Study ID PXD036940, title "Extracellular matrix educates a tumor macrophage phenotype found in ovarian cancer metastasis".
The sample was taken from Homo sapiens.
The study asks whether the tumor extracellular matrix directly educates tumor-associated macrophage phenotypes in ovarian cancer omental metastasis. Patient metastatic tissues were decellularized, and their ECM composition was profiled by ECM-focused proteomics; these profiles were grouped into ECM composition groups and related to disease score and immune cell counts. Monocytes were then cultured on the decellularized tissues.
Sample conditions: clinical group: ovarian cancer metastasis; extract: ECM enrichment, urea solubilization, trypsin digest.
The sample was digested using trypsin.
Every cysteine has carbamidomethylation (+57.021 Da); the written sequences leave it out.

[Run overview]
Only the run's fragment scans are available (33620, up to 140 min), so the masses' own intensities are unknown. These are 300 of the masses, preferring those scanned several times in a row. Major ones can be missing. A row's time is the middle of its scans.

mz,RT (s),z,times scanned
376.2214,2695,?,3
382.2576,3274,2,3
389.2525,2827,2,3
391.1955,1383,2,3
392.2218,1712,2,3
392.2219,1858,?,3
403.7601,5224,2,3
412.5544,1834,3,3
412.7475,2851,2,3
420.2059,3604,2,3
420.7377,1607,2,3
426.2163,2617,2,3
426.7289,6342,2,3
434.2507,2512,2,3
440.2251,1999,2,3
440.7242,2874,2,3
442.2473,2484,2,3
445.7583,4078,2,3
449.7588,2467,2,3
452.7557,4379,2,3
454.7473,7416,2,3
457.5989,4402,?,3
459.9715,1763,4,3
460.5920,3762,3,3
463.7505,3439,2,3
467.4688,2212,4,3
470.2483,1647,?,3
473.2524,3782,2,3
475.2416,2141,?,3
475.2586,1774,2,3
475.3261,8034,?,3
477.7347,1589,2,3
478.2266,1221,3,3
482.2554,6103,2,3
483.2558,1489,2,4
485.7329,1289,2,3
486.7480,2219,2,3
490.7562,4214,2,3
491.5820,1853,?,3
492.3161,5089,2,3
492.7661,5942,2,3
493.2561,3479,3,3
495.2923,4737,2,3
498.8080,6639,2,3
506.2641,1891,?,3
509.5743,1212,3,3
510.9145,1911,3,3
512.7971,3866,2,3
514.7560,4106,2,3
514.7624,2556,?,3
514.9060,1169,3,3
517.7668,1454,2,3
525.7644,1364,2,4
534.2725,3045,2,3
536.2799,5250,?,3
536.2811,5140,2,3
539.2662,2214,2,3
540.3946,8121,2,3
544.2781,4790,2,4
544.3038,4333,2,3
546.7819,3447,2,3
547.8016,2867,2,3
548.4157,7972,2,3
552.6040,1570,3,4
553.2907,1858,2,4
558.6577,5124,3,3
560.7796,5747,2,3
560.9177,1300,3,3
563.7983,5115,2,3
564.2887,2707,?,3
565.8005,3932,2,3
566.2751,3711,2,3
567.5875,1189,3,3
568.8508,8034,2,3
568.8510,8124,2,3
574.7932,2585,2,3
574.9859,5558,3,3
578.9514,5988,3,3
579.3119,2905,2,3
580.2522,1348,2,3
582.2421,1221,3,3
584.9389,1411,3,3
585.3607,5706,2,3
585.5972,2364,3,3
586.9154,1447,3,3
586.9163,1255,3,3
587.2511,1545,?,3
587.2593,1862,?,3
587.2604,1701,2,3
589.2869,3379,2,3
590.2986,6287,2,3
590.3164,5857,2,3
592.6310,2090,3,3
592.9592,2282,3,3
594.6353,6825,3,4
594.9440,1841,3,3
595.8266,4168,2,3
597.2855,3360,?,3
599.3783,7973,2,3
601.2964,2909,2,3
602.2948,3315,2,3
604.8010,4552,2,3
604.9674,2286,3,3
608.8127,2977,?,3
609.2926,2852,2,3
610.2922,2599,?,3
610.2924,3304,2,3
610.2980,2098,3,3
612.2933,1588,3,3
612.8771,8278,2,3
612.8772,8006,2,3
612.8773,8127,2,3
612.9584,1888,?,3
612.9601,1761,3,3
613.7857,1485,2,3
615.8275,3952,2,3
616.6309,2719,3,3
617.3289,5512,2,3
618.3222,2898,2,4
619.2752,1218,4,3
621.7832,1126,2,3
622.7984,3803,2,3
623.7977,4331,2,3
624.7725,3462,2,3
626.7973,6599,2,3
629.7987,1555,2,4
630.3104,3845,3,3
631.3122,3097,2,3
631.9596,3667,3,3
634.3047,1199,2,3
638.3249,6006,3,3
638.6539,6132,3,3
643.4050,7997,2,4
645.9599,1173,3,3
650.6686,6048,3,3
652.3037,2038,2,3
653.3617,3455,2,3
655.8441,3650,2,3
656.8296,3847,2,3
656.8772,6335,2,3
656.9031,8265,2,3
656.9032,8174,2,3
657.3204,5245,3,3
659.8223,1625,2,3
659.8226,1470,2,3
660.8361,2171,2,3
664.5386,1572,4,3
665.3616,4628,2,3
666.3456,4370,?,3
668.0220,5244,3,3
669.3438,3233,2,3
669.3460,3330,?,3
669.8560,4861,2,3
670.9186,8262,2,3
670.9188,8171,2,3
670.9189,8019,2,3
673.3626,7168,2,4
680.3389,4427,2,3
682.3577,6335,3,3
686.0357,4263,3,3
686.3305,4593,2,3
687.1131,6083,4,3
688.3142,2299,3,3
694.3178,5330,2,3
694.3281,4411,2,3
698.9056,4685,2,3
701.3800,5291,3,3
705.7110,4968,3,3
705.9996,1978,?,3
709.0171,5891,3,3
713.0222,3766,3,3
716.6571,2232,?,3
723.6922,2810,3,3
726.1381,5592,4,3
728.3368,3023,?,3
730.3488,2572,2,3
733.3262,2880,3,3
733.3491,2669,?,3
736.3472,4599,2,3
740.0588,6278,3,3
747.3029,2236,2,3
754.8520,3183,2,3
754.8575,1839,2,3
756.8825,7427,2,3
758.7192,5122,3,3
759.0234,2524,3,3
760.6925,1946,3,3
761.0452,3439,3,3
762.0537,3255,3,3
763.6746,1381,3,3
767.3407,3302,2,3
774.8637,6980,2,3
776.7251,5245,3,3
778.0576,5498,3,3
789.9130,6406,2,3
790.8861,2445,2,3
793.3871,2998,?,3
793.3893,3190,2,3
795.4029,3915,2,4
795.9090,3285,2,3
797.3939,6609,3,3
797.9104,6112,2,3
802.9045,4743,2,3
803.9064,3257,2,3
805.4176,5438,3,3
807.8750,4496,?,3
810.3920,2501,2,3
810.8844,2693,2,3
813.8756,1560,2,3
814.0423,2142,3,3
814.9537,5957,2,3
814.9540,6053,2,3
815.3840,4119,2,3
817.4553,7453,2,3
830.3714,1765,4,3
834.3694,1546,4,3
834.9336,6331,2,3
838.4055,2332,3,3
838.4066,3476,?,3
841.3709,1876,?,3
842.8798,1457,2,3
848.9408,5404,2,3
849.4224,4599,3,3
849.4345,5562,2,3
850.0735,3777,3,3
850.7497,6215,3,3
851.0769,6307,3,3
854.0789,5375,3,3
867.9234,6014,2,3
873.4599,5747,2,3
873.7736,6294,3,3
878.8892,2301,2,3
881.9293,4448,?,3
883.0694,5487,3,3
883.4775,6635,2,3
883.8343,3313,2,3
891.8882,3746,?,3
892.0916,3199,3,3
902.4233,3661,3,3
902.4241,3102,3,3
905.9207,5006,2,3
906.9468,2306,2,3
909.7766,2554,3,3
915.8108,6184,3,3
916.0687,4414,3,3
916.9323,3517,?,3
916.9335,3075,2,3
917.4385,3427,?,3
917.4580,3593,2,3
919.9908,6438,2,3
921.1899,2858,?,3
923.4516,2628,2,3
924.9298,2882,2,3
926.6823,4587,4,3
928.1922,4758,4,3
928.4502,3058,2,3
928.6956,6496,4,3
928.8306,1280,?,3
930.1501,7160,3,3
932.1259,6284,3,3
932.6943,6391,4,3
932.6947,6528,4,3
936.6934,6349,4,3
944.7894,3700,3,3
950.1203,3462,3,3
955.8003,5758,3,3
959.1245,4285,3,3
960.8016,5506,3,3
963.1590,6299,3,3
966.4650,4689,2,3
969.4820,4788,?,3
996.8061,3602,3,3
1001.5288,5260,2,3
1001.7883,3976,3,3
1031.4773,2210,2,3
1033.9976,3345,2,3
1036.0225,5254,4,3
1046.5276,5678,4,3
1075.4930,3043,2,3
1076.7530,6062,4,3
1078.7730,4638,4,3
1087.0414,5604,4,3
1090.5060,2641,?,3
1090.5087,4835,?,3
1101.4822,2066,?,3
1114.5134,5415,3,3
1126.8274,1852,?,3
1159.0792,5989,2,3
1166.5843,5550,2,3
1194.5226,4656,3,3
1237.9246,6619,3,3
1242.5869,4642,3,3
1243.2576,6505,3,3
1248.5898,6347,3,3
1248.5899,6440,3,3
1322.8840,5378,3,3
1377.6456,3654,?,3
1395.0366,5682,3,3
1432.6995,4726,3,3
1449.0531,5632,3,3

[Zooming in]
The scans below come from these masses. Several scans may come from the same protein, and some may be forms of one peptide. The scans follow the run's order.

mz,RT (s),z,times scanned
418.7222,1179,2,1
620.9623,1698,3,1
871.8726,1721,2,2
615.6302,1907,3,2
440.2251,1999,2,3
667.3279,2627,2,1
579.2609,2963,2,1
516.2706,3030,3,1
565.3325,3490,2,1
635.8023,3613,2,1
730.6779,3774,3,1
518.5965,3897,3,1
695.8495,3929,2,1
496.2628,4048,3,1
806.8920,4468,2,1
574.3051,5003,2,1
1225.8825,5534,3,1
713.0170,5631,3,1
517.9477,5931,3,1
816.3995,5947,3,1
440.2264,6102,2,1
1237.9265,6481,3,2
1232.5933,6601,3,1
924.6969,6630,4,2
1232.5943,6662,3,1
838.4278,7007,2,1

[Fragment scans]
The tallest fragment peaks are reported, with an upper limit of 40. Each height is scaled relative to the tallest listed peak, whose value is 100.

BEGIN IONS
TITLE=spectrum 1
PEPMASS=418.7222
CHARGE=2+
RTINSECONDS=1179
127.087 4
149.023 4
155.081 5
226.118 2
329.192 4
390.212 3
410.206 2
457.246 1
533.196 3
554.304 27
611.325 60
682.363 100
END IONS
Sequence: GPAGPQGPR
Chance of being right: 0.99
Other possibilities: n/a
Protein: Collagen alpha-1(I) chain (COL1A1, P02452)
Interpreted peaks:
329.192 → y3
457.246 → y4
554.304 → y5
611.325 → y6
682.363 → y7
390.212 → y8++
155.081 → b2
226.118 → b3
127.087 → a2
410.206 → parent-NH3++

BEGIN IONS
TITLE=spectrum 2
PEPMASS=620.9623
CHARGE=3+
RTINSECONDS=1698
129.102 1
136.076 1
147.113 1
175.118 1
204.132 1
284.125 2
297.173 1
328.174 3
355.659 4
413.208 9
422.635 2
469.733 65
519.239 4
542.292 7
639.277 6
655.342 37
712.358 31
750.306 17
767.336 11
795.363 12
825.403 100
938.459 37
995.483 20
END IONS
Sequence: VGP[Oxidation]P[Oxidation]GPSGNAGP[Oxidation]P[Oxidation]GP[Oxidation]P[Oxidation]GPAGK
Chance of being right: 0.15
Other possibilities: VGPP[Oxidation]GP[Oxidation]SGNAGP[Oxidation]P[Oxidation]GP[Oxidation]P[Oxidation]GPAGK, probability 0.15; something else, probability 0.70
Protein: Collagen alpha-1(I) chain (COL1A1, P02452), if the peptide is right
Interpreted peaks, assuming the first:
147.113 → y1
204.132 → y2
542.292 → y6
655.342 → y7
328.174 → y7++
712.358 → y8
825.403 → y9
413.208 → y9++
938.459 → y10
469.733 → y10++
995.483 → y11
795.363 → b9
129.102 → a2
284.125 → GP[Oxidation]P[Oxidation] internal

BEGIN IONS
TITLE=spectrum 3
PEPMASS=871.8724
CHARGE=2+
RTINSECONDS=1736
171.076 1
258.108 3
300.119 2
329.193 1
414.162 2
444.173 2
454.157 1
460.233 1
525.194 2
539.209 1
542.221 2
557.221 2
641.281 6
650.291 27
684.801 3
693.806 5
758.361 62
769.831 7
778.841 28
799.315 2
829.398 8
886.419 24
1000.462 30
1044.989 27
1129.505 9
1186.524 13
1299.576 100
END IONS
Sequence: GEP[Oxidation]GSP[Oxidation]GENGAP[Oxidation]GQMGPR
Chance of being right: 0.75
Other possibilities: something else, probability 0.25
Protein: Collagen alpha-1(I) chain (COL1A1, P02452), if the peptide is right
Interpreted peaks:
329.193 → y3
460.233 → y4
758.361 → y7
829.398 → y8
886.419 → y9
1000.462 → y10
1129.505 → y11
1186.524 → y12
1299.576 → y13
650.291 → y13++
693.806 → y14++
778.841 → y16++
300.119 → b3
444.173 → b5
557.221 → b6
641.281 → y13-H2O++
684.801 → y14-H2O++
769.831 → y16-H2O++
539.209 → b6-H2O
171.076 → P[Oxidation]G internal
258.108 → P[Oxidation]GS internal
414.162 → P[Oxidation]GEN internal
542.221 → P[Oxidation]GENGA internal

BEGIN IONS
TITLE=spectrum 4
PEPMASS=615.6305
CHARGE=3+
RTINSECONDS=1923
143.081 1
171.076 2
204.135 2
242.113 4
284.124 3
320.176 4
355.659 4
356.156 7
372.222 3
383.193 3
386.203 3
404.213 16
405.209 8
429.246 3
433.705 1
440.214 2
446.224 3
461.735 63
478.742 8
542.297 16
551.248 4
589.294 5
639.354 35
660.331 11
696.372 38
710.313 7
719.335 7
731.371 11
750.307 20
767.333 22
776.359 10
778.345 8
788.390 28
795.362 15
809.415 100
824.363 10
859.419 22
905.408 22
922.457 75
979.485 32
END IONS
Sequence: VGP[Oxidation]P[Oxidation]GPSGNAGP[Oxidation]P[Oxidation]GPP[Oxidation]GPAGK
Chance of being right: 0.70
Other possibilities: something else, probability 0.30
Protein: Collagen alpha-1(I) chain (COL1A1, P02452), if the peptide is right
Interpreted peaks:
204.135 → y2
372.222 → y4
429.246 → y5
542.297 → y6
639.354 → y7
320.176 → y7++
696.372 → y8
809.415 → y9
405.209 → y9++
922.457 → y10
461.735 → y10++
979.485 → y11
383.193 → b4
440.214 → b5
795.362 → b9
778.345 → b9-NH3
905.408 → b11-H2O
143.081 → GP[Oxidation]-CO internal
171.076 → GP[Oxidation] internal
242.113 → GPS internal
284.124 → GP[Oxidation]P[Oxidation] internal
356.156 → PSGN internal
551.248 → P[Oxidation]P[Oxidation]GPP[Oxidation]G internal

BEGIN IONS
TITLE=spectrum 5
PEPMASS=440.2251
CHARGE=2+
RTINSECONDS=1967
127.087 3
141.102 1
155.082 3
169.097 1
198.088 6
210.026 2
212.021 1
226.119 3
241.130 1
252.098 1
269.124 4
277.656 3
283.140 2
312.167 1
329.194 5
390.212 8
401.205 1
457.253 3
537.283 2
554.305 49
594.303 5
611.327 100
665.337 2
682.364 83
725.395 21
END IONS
Against scan 1, the neutral mass is about 43.01 Da heavier. The peaks in common include that scan's y3, y4, y5, y6, y7 and y8++. Shifted by that mass: that scan's b2 to 198.088, b3 to 269.124.
Sequence: [Carbamyl]-GPAGPQGPR
Chance of being right: 0.85
Other possibilities: something else, probability 0.15
Protein: Collagen alpha-1(I) chain (COL1A1, P02452)
Interpreted peaks:
329.194 → y3
457.253 → y4
554.305 → y5
277.656 → y5++
611.327 → y6
682.364 → y7
390.212 → y8++
198.088 → b2
269.124 → b3
312.167 → y3-NH3
537.283 → y5-NH3
594.303 → y6-NH3
665.337 → y7-NH3
241.130 → a3
127.087 → GP-CO internal
141.102 → PA-CO internal
155.082 → GP internal
169.097 → PA internal
226.119 → PQ internal
283.140 → GPQ internal

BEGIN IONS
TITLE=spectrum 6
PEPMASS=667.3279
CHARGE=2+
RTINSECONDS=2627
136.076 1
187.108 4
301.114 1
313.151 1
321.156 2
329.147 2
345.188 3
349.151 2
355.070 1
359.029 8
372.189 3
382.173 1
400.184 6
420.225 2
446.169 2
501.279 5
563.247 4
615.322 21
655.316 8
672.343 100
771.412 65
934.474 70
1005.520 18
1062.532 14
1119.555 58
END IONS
Sequence: DVGGAYVGPTQNR
Chance of being right: 0.99
Other possibilities: n/a
Protein: Amine oxidase [flavin-containing] A (MAOA, P21397)
Interpreted peaks:
615.322 → y5
672.343 → y6
771.412 → y7
934.474 → y8
1005.520 → y9
1062.532 → y10
1119.555 → y11
329.147 → b4
400.184 → b5
563.247 → b6
655.316 → y6-NH3
382.173 → b5-H2O
187.108 → a2
372.189 → a5
349.151 → GGAY internal
136.076 → Imm-Y

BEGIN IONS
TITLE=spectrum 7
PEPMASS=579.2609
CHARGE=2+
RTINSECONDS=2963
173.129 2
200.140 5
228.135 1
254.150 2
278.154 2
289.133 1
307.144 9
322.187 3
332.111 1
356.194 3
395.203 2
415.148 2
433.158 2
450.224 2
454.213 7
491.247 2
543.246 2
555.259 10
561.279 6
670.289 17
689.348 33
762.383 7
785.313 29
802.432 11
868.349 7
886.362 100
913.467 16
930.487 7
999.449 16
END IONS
Sequence: ASITDDTFCK
Chance of being right: 0.99
Other possibilities: n/a
Protein: Mimecan (OGN, P20774)
Interpreted peaks:
307.144 → y2
454.213 → y3
555.259 → y4
670.289 → y5
785.313 → y6
886.362 → y7
999.449 → y8
289.133 → y2-H2O
868.349 → y7-H2O
254.150 → b3-H2O
332.111 → TDD internal
433.158 → TDDT internal

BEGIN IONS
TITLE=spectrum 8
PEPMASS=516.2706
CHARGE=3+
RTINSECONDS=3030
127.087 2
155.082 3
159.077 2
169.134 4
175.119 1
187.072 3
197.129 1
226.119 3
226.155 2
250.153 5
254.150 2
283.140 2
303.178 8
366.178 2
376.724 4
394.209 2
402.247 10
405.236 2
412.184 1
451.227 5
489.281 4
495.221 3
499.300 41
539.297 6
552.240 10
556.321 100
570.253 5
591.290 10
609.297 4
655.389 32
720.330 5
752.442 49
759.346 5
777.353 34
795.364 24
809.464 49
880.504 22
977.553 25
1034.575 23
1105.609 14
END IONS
Sequence: GETGPAGPAGPVGPVGAR
Chance of being right: 0.99
Other possibilities: n/a
Protein: Collagen alpha-1(I) chain (COL1A1, P02452)
Interpreted peaks:
175.119 → y1
303.178 → y3
402.247 → y4
499.300 → y5
250.153 → y5++
556.321 → y6
655.389 → y7
752.442 → y8
376.724 → y8++
809.464 → y9
405.236 → y9++
880.504 → y10
977.553 → y11
489.281 → y11++
1034.575 → y12
1105.609 → y13
187.072 → b2
570.253 → b7
795.364 → b10
539.297 → y6-NH3
495.221 → b6-H2O
552.240 → b7-H2O
720.330 → b9-H2O
777.353 → b10-H2O
159.077 → a2
127.087 → GP-CO internal
155.082 → GP internal
169.134 → PV-CO internal
197.129 → PV internal
226.119 → GPA internal
254.150 → GPV internal
283.140 → GPAG internal
394.209 → PAGPA internal
451.227 → PAGPAG internal

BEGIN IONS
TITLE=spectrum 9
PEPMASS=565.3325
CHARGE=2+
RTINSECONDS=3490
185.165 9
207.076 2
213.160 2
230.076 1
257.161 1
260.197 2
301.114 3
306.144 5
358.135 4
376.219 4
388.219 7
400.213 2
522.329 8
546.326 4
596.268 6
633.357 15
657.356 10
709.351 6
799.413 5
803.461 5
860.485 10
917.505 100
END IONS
Sequence: VIGGGISGLSAAK
Chance of being right: 0.99
Other possibilities: n/a
Protein: Amine oxidase [flavin-containing] A (MAOA, P21397)
Interpreted peaks:
376.219 → y4
546.326 → y6
633.357 → y7
803.461 → y9
860.485 → y10
917.505 → y11
213.160 → b2
185.165 → a2

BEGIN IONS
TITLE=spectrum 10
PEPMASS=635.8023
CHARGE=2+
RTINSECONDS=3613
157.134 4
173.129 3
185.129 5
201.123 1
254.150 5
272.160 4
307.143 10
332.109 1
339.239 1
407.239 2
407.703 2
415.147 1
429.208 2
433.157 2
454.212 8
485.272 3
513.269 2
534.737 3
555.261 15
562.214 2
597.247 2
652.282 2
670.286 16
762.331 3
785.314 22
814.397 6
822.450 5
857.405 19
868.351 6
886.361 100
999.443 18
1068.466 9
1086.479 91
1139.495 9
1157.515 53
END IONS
Compared with scan 7, this peptide measures about 113.08 Da heavier. Shared peaks include that scan's y2, y3, y4, y5, y6, y7 and y8.
Sequence: IASITDDTFCK
Chance of being right: 0.99
Other possibilities: n/a
Protein: Mimecan (OGN, P20774)
Interpreted peaks:
307.143 → y2
454.212 → y3
555.261 → y4
670.286 → y5
785.314 → y6
886.361 → y7
999.443 → y8
1086.479 → y9
1157.515 → y10
185.129 → b2
272.160 → b3
652.282 → y5-H2O
868.351 → y7-H2O
1068.466 → y9-H2O
534.737 → y9-H2O++
1139.495 → y10-H2O
254.150 → b3-H2O
157.134 → a2
173.129 → SI-CO internal
201.123 → SI internal
332.109 → TDD internal
433.157 → TDDT internal

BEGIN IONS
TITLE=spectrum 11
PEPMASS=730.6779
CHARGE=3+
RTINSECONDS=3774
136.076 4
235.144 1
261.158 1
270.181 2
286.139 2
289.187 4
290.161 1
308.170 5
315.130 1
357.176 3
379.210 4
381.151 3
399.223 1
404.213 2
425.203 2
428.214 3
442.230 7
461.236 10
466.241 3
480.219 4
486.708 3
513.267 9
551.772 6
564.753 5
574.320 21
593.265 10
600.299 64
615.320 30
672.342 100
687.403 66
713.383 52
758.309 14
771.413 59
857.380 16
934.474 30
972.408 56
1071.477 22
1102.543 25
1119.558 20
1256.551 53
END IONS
Relative to scan 6, the neutral mass is about 856.37 Da heavier. Recurring here: scan 6's y5, y6, y7, y8 and y11. Moved by the same mass: that scan's b5 to 1256.551 (b12 here).
Sequence: NEHVDYVDVGGAYVGPTQNR
Chance of being right: 0.99
Other possibilities: n/a
Protein: Amine oxidase [flavin-containing] A (MAOA, P21397)
Interpreted peaks:
615.320 → y5
308.170 → y5++
672.342 → y6
771.413 → y7
934.474 → y8
1119.558 → y11
381.151 → b3
480.219 → b4
758.309 → b6
857.380 → b7
972.408 → b8
486.708 → b8++
1071.477 → b9
564.753 → b10++
593.265 → b11++
1256.551 → b12
1102.543 → y11-NH3
551.772 → y11-NH3++
136.076 → Imm-Y

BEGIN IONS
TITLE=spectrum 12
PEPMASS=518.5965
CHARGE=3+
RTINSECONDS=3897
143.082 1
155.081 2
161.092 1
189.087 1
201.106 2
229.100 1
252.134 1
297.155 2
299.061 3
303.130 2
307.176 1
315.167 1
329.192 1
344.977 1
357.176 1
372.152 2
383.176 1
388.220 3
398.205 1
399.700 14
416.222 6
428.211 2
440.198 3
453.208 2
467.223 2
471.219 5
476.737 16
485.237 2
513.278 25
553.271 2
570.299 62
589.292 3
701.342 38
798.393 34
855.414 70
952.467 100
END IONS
Sequence: STGGISVPGPMGPSGPR
Chance of being right: 0.99
Other possibilities: n/a
Protein: Collagen alpha-1(I) chain (COL1A1, P02452)
Interpreted peaks:
329.192 → y3
416.222 → y4
513.278 → y5
570.299 → y6
701.342 → y7
798.393 → y8
399.700 → y8++
855.414 → y9
428.211 → y9++
952.467 → y10
476.737 → y10++
189.087 → b2
303.130 → b4
553.271 → y6-NH3
398.205 → b5-H2O
485.237 → b6-H2O
161.092 → a2
155.081 → PG internal
201.106 → PM-CO internal
229.100 → PM internal
252.134 → PGP internal
315.167 → GGIS internal
383.176 → PGPM internal
440.198 → PGPMG internal

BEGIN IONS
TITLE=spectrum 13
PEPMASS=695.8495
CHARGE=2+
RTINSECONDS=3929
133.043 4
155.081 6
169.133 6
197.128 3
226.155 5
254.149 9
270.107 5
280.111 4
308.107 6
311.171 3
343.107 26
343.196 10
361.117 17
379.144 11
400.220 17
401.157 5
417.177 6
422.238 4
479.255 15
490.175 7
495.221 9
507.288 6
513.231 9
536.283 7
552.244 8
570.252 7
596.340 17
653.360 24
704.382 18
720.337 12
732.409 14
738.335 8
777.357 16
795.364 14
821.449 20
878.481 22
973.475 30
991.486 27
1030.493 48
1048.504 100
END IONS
Against scan 8, this peptide measures about 156.11 Da lighter. The peaks in common include that scan's b7 and b10. Shifted by that mass: that scan's y5 to 343.196 (y4 here), y6 to 400.220 (y5 here), y8 to 596.340 (y7 here), y9 to 653.360 (y8 here), y11 to 821.449 (y10 here).
Sequence: GETGPAGPAGPVGPVGA
Chance of being right: 0.90
Other possibilities: n/a
Protein: Collagen alpha-1(I) chain (COL1A1, P02452)
Interpreted peaks:
343.196 → y4
400.220 → y5
596.340 → y7
653.360 → y8
821.449 → y10
878.481 → y11
513.231 → b6
570.252 → b7
738.335 → b9
795.364 → b10
991.486 → b12
1048.504 → b13
270.107 → b3-H2O
495.221 → b6-H2O
552.244 → b7-H2O
720.337 → b9-H2O
777.357 → b10-H2O
973.475 → b12-H2O
1030.493 → b13-H2O
155.081 → GP internal
169.133 → PV-CO internal
197.128 → PV internal
254.149 → GPV internal
311.171 → GPVG internal
422.238 → PAGPV internal

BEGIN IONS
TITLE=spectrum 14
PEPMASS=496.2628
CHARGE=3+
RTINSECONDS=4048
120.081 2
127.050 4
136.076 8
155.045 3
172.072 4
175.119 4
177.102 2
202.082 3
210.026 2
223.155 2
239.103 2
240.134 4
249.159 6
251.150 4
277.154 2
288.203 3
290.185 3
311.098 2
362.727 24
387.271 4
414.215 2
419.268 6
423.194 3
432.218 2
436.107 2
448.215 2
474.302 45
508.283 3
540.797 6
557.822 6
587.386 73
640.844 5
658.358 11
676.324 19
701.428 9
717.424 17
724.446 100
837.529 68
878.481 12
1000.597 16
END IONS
Sequence: GNSNNYLHLSVLR
Chance of being right: 0.99
Other possibilities: n/a
Protein: Complement C3 (C3, P01024)
Interpreted peaks:
175.119 → y1
288.203 → y2
387.271 → y3
474.302 → y4
587.386 → y5
724.446 → y6
362.727 → y6++
837.529 → y7
419.268 → y7++
1000.597 → y8
557.822 → y9++
658.358 → y11++
172.072 → b2
155.045 → b2-NH3
202.082 → NS internal
223.155 → LH-CO internal
249.159 → YL-CO internal
251.150 → LH internal
277.154 → YL internal
414.215 → YLH internal
136.076 → Imm-Y

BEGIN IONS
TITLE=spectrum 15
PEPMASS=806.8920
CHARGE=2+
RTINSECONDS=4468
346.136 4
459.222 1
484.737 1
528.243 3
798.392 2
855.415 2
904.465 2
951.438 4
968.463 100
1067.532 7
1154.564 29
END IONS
Sequence: [Carbamyl]-STGGISVP[Oxidation]GPMGPSGPR
Chance of being right: 0.40
Other possibilities: something else, probability 0.60
Protein: Collagen alpha-1(I) chain (COL1A1, P02452), if the peptide is right
Interpreted peaks:
798.392 → y8
855.415 → y9
968.463 → y10
484.737 → y10++
1067.532 → y11
1154.564 → y12
346.136 → b4
459.222 → b5
951.438 → y10-NH3
528.243 → b6-H2O

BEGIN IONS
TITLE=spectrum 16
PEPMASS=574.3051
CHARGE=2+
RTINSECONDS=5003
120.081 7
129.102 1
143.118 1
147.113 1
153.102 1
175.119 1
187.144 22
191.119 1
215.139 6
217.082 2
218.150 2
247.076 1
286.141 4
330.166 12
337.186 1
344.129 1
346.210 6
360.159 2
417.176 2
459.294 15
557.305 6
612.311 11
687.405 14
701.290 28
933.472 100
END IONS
Sequence: TLDMLDLGAAK
Chance of being right: 0.99
Other possibilities: n/a
Protein: ATP synthase F(1) complex subunit delta, mitochondrial (ATP5F1D, P30049)
Interpreted peaks:
147.113 → y1
218.150 → y2
346.210 → y4
459.294 → y5
687.405 → y7
933.472 → y9
215.139 → b2
330.166 → b3
129.102 → y1-H2O
187.144 → a2
247.076 → DM internal
286.141 → DLG internal
360.159 → LDM internal

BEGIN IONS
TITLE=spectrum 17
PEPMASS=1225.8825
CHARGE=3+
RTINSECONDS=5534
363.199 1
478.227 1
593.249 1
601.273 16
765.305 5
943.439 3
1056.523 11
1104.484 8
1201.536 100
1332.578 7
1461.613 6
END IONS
Sequence: KLGLGIDEDDPTADDTSAAVTEEMPPLEGDDDTSR
Chance of being right: 0.90
Other possibilities: n/a
Protein: Heat shock protein HSP 90-alpha (HSP90AA1, P07900)
Interpreted peaks:
363.199 → y3
478.227 → y4
593.249 → y5
765.305 → y7
1104.484 → y10
1201.536 → y11
601.273 → y11++
1332.578 → y12
1461.613 → y13
1056.523 → b10
943.439 → b19++

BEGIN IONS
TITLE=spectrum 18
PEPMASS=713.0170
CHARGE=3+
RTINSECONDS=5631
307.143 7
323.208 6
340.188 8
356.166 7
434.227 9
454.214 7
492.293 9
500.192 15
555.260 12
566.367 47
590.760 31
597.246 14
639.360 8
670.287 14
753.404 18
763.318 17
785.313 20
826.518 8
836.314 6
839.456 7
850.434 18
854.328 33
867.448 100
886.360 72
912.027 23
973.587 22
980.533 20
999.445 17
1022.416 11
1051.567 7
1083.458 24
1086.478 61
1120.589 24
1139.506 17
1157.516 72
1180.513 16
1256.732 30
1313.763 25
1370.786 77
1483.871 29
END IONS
Relative to scan 10, this peptide measures about 866.44 Da heavier. Recurring here: that scan's y3, y4, y5, y6, y7, y8, y9 and y10. Moved by the same mass: scan 10's b2 to 1051.567 (b9 here).
Sequence: IHLQFNNIASITDDTFCK
Chance of being right: 0.99
Other possibilities: n/a
Protein: Mimecan (OGN, P20774)
Interpreted peaks:
307.143 → y2
454.214 → y3
555.260 → y4
670.287 → y5
785.313 → y6
886.360 → y7
999.445 → y8
1086.478 → y9
1157.516 → y10
492.293 → b4
639.360 → b5
753.404 → b6
867.448 → b7
434.227 → b7++
980.533 → b8
1051.567 → b9
1139.506 → y10-H2O
1120.589 → b10-H2O
839.456 → a7

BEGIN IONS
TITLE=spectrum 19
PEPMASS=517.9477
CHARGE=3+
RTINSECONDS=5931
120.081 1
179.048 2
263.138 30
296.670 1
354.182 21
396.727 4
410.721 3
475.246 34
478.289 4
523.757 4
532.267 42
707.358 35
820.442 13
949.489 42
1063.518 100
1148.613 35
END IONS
Sequence: RAHLNDLENIIPF
Chance of being right: 0.99
Other possibilities: n/a
Protein: Microsomal glutathione S-transferase 1 (MGST1, P10620)
Interpreted peaks:
263.138 → y2
478.289 → b4
296.670 → b5++
707.358 → b6
354.182 → b6++
820.442 → b7
410.721 → b7++
949.489 → b8
475.246 → b8++
1063.518 → b9
532.267 → b9++
523.757 → b9-NH3++
120.081 → Imm-F

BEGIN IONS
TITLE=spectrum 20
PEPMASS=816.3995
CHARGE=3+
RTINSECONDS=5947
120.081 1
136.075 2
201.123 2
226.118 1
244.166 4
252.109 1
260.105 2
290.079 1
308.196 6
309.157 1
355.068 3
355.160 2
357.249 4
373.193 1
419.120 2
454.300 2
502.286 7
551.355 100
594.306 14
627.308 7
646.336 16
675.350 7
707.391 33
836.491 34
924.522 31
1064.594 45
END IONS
Sequence: VCLSGSVYCEEVDIDAVPPLPK
Chance of being right: 0.90
Other possibilities: n/a
Protein: Mimecan (OGN, P20774)
Interpreted peaks:
244.166 → y2
357.249 → y3
454.300 → y4
551.355 → y5
836.491 → y8
1064.594 → y10
260.105 → b2
373.193 → b3
201.123 → LS internal
290.079 → CE internal
308.196 → PPL internal
419.120 → CEE internal
136.075 → Imm-Y

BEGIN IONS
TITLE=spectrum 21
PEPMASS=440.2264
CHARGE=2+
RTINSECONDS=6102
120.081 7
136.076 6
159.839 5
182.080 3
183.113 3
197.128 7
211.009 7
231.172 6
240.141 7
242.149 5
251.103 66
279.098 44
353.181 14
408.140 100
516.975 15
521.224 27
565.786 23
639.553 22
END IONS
Sequence: DYELQLV
Chance of being right: 0.90
Other possibilities: n/a
Protein: Plectin (PLEC, Q15149)
Interpreted peaks:
231.172 → y2
279.098 → b2
408.140 → b3
521.224 → b4
251.103 → a2
242.149 → LQ internal
136.076 → Imm-Y

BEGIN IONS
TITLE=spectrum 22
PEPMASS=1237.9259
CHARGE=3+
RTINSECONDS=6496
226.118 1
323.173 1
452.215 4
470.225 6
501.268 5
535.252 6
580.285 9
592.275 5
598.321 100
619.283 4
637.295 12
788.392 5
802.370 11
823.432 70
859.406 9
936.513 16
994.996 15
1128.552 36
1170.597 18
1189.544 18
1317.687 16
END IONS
Sequence: TGDAGPVGP[Oxidation]P[Oxidation]GPPGP[Oxidation]PGP[Oxidation]PGPPSAGFDFSFLPQPPQEK
Chance of being right: 0.15
Other possibilities: TGDAGPVGP[Oxidation]PGPP[Oxidation]GP[Oxidation]PGP[Oxidation]PGPPSAGFDFSFLPQPPQEK, probability 0.15; something else, probability 0.70
Protein: Collagen alpha-1(I) chain (COL1A1, P02452), if the peptide is right
Interpreted peaks, assuming the first:
501.268 → y4
598.321 → y5
823.432 → y7
936.513 → y8
1317.687 → y11
994.996 → y18++
1128.552 → y21++
1189.544 → b14
637.295 → b8-H2O
226.118 → PQ internal
323.173 → PQP internal
452.215 → PPQE internal
535.252 → P[Oxidation]P[Oxidation]GPPG internal

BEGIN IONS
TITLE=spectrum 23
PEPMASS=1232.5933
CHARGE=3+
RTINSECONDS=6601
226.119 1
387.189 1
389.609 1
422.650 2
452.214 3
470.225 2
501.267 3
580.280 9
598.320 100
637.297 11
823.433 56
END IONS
Sequence: TGDAGPVGP[Oxidation]P[Oxidation]GPP[Oxidation]GPPGPPGPPSAGFDFSFLPQPPQEK
Chance of being right: 0.10
Other possibilities: TGDAGPVGP[Oxidation]P[Oxidation]GPPGPP[Oxidation]GPPGPPSAGFDFSFLPQPPQEK, probability 0.10; TGDAGPVGP[Oxidation]P[Oxidation]GPPGPPGPP[Oxidation]GPPSAGFDFSFLPQPPQEK, probability 0.10; something else, probability 0.70
Protein: Collagen alpha-1(I) chain (COL1A1, P02452), if the peptide is right
Interpreted peaks, assuming the first:
501.267 → y4
598.320 → y5
823.433 → y7
387.189 → y3-NH3
580.280 → b7-H2O
637.297 → b8-H2O
226.119 → PQ internal
452.214 → PPQE internal

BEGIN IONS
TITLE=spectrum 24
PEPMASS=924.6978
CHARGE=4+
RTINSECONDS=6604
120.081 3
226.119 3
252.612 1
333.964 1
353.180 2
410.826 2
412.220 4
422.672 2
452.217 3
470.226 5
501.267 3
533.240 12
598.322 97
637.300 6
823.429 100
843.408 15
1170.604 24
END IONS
Sequence: TGDAGPVGP[Oxidation]P[Oxidation]GPP[Oxidation]GPPGPPGPPSAGFDFSFLPQPPQEK
Chance of being right: 0.10
Other possibilities: TGDAGPVGP[Oxidation]P[Oxidation]GPPGPP[Oxidation]GPPGPPSAGFDFSFLPQPPQEK, probability 0.10; TGDAGPVGP[Oxidation]P[Oxidation]GPPGPPGPP[Oxidation]GPPSAGFDFSFLPQPPQEK, probability 0.10; something else, probability 0.70
Protein: Collagen alpha-1(I) chain (COL1A1, P02452), if the peptide is right
Interpreted peaks, assuming the first:
501.267 → y4
598.322 → y5
823.429 → y7
412.220 → y7++
1170.604 → y10
637.300 → b8-H2O
226.119 → PQ internal
353.180 → PPSA internal
452.217 → PPQE internal
120.081 → Imm-F

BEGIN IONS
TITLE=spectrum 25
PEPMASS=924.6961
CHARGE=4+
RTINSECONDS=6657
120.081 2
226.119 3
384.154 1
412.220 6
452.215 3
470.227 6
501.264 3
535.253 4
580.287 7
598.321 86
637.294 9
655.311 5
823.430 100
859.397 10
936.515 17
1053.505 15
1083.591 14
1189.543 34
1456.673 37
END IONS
Sequence: TGDAGPVGPP[Oxidation]GPP[Oxidation]GP[Oxidation]PGPPGPPSAGFDFSFLPQPPQEK
Chance of being right: 0.10
Other possibilities: TGDAGPVGP[Oxidation]P[Oxidation]GPPGPP[Oxidation]GPPGPPSAGFDFSFLPQPPQEK, probability 0.10; TGDAGPVGP[Oxidation]P[Oxidation]GPPGPPGPP[Oxidation]GPPSAGFDFSFLPQPPQEK, probability 0.05; something else, probability 0.75
Protein: Collagen alpha-1(I) chain (COL1A1, P02452), if the peptide is right
Interpreted peaks, assuming the first:
501.264 → y4
598.321 → y5
823.430 → y7
412.220 → y7++
936.515 → y8
1083.591 → y9
655.311 → b8
1189.543 → b14
1456.673 → b17
384.154 → b5-H2O
637.294 → b8-H2O
226.119 → PQ internal
452.215 → PPQE internal
535.253 → PP[Oxidation]GPP[Oxidation]G internal
120.081 → Imm-F

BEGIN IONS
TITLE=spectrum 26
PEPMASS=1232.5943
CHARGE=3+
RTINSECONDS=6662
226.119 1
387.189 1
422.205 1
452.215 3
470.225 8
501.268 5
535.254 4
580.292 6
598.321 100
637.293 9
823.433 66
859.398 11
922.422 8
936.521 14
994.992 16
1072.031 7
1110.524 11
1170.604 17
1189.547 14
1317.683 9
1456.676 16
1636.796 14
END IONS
Sequence: TGDAGPVGPP[Oxidation]GP[Oxidation]PGP[Oxidation]PGPPGPPSAGFDFSFLPQPPQEK
Chance of being right: 0.25
Other possibilities: something else, probability 0.75
Protein: Collagen alpha-1(I) chain (COL1A1, P02452), if the peptide is right
Interpreted peaks:
501.268 → y4
598.321 → y5
823.433 → y7
936.521 → y8
1170.604 → y10
1317.683 → y11
1636.796 → y14
994.992 → y18++
1072.031 → y20++
922.422 → b11
1189.547 → b14
1456.676 → b17
387.189 → y3-NH3
637.293 → b8-H2O
226.119 → PQ internal
422.205 → PGP[Oxidation]PG internal
452.215 → PPQE internal
535.254 → PP[Oxidation]GP[Oxidation]PG internal

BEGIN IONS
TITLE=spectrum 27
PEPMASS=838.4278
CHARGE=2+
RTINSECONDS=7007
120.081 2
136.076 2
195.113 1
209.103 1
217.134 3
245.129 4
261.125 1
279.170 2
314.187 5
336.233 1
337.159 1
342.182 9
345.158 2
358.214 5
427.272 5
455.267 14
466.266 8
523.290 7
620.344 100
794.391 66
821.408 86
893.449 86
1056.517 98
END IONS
Sequence: AHQNTLEVYPPFLF
Chance of being right: 0.99
Other possibilities: n/a
Protein: Glutathione S-transferase 3, mitochondrial (MGST3, O14880)
Interpreted peaks:
279.170 → y2
523.290 → y4
620.344 → y5
209.103 → b2
337.159 → b3
893.449 → b8
1056.517 → b9
195.113 → PP internal
217.134 → PF-CO internal
245.129 → PF internal
261.125 → YP internal
342.182 → PPF internal
358.214 → PFL internal
455.267 → PPFL internal
120.081 → Imm-F
136.076 → Imm-Y

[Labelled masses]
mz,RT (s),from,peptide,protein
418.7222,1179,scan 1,GPAGPQGPR,COL1A1
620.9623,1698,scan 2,VGP[Oxidation]P[Oxidation]GPSGNAGP[Oxidation]P[Oxidation]GP[Oxidation]P[Oxidation]GPAGK (only a guess),"COL1A1, if the peptide is right"
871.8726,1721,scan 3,GEP[Oxidation]GSP[Oxidation]GENGAP[Oxidation]GQMGPR (uncertain),"COL1A1, if the peptide is right"
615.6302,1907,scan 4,VGP[Oxidation]P[Oxidation]GPSGNAGP[Oxidation]P[Oxidation]GPP[Oxidation]GPAGK (uncertain),"COL1A1, if the peptide is right"
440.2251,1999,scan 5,[Carbamyl]-GPAGPQGPR,COL1A1
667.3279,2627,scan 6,DVGGAYVGPTQNR,MAOA
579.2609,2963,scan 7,ASITDDTFCK,OGN
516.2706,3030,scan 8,GETGPAGPAGPVGPVGAR,COL1A1
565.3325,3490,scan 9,VIGGGISGLSAAK,MAOA
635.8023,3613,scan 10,IASITDDTFCK,OGN
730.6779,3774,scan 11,NEHVDYVDVGGAYVGPTQNR,MAOA
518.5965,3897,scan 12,STGGISVPGPMGPSGPR,COL1A1
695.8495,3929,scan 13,GETGPAGPAGPVGPVGA,COL1A1
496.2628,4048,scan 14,GNSNNYLHLSVLR,C3
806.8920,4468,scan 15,[Carbamyl]-STGGISVP[Oxidation]GPMGPSGPR (only a guess),"COL1A1, if the peptide is right"
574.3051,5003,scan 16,TLDMLDLGAAK,ATP5F1D
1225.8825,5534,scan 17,KLGLGIDEDDPTADDTSAAVTEEMPPLEGDDDTSR,HSP90AA1
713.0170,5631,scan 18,IHLQFNNIASITDDTFCK,OGN
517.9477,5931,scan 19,RAHLNDLENIIPF,MGST1
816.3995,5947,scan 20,VCLSGSVYCEEVDIDAVPPLPK,OGN
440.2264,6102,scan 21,DYELQLV,PLEC
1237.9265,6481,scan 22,TGDAGPVGP[Oxidation]P[Oxidation]GPPGP[Oxidation]PGP[Oxidation]PGPPSAGFDFSFLPQPPQEK (only a guess),"COL1A1, if the peptide is right"
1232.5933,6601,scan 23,TGDAGPVGP[Oxidation]P[Oxidation]GPP[Oxidation]GPPGPPGPPSAGFDFSFLPQPPQEK (only a guess),"COL1A1, if the peptide is right"
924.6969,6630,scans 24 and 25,TGDAGPVGPP[Oxidation]GPP[Oxidation]GP[Oxidation]PGPPGPPSAGFDFSFLPQPPQEK (only a guess),"COL1A1, if the peptide is right"
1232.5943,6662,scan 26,TGDAGPVGPP[Oxidation]GP[Oxidation]PGP[Oxidation]PGPPGPPSAGFDFSFLPQPPQEK (only a guess),"COL1A1, if the peptide is right"
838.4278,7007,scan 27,AHQNTLEVYPPFLF,MGST3

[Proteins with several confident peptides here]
- Scans 1, 5, 8, 12 and 13: 4 peptides of Collagen alpha-1(I) chain (COL1A1, P02452). These scans cover residues 171-187 and 1067-1093 of its 1464 residues. Scans 2, 3, 4, 15, 22, 23, 24, 25 and 26 may belong here too.
- Scans 6, 9 and 11: 3 peptides of Amine oxidase [flavin-containing] A (MAOA, P21397). These scans cover residues 18-30 and 57-76 of its 527 residues.
- Scans 7, 10, 18 and 20: 4 peptides of Mimecan (OGN, P20774). These scans cover residues 98-119 and 239-256 of its 298 residues.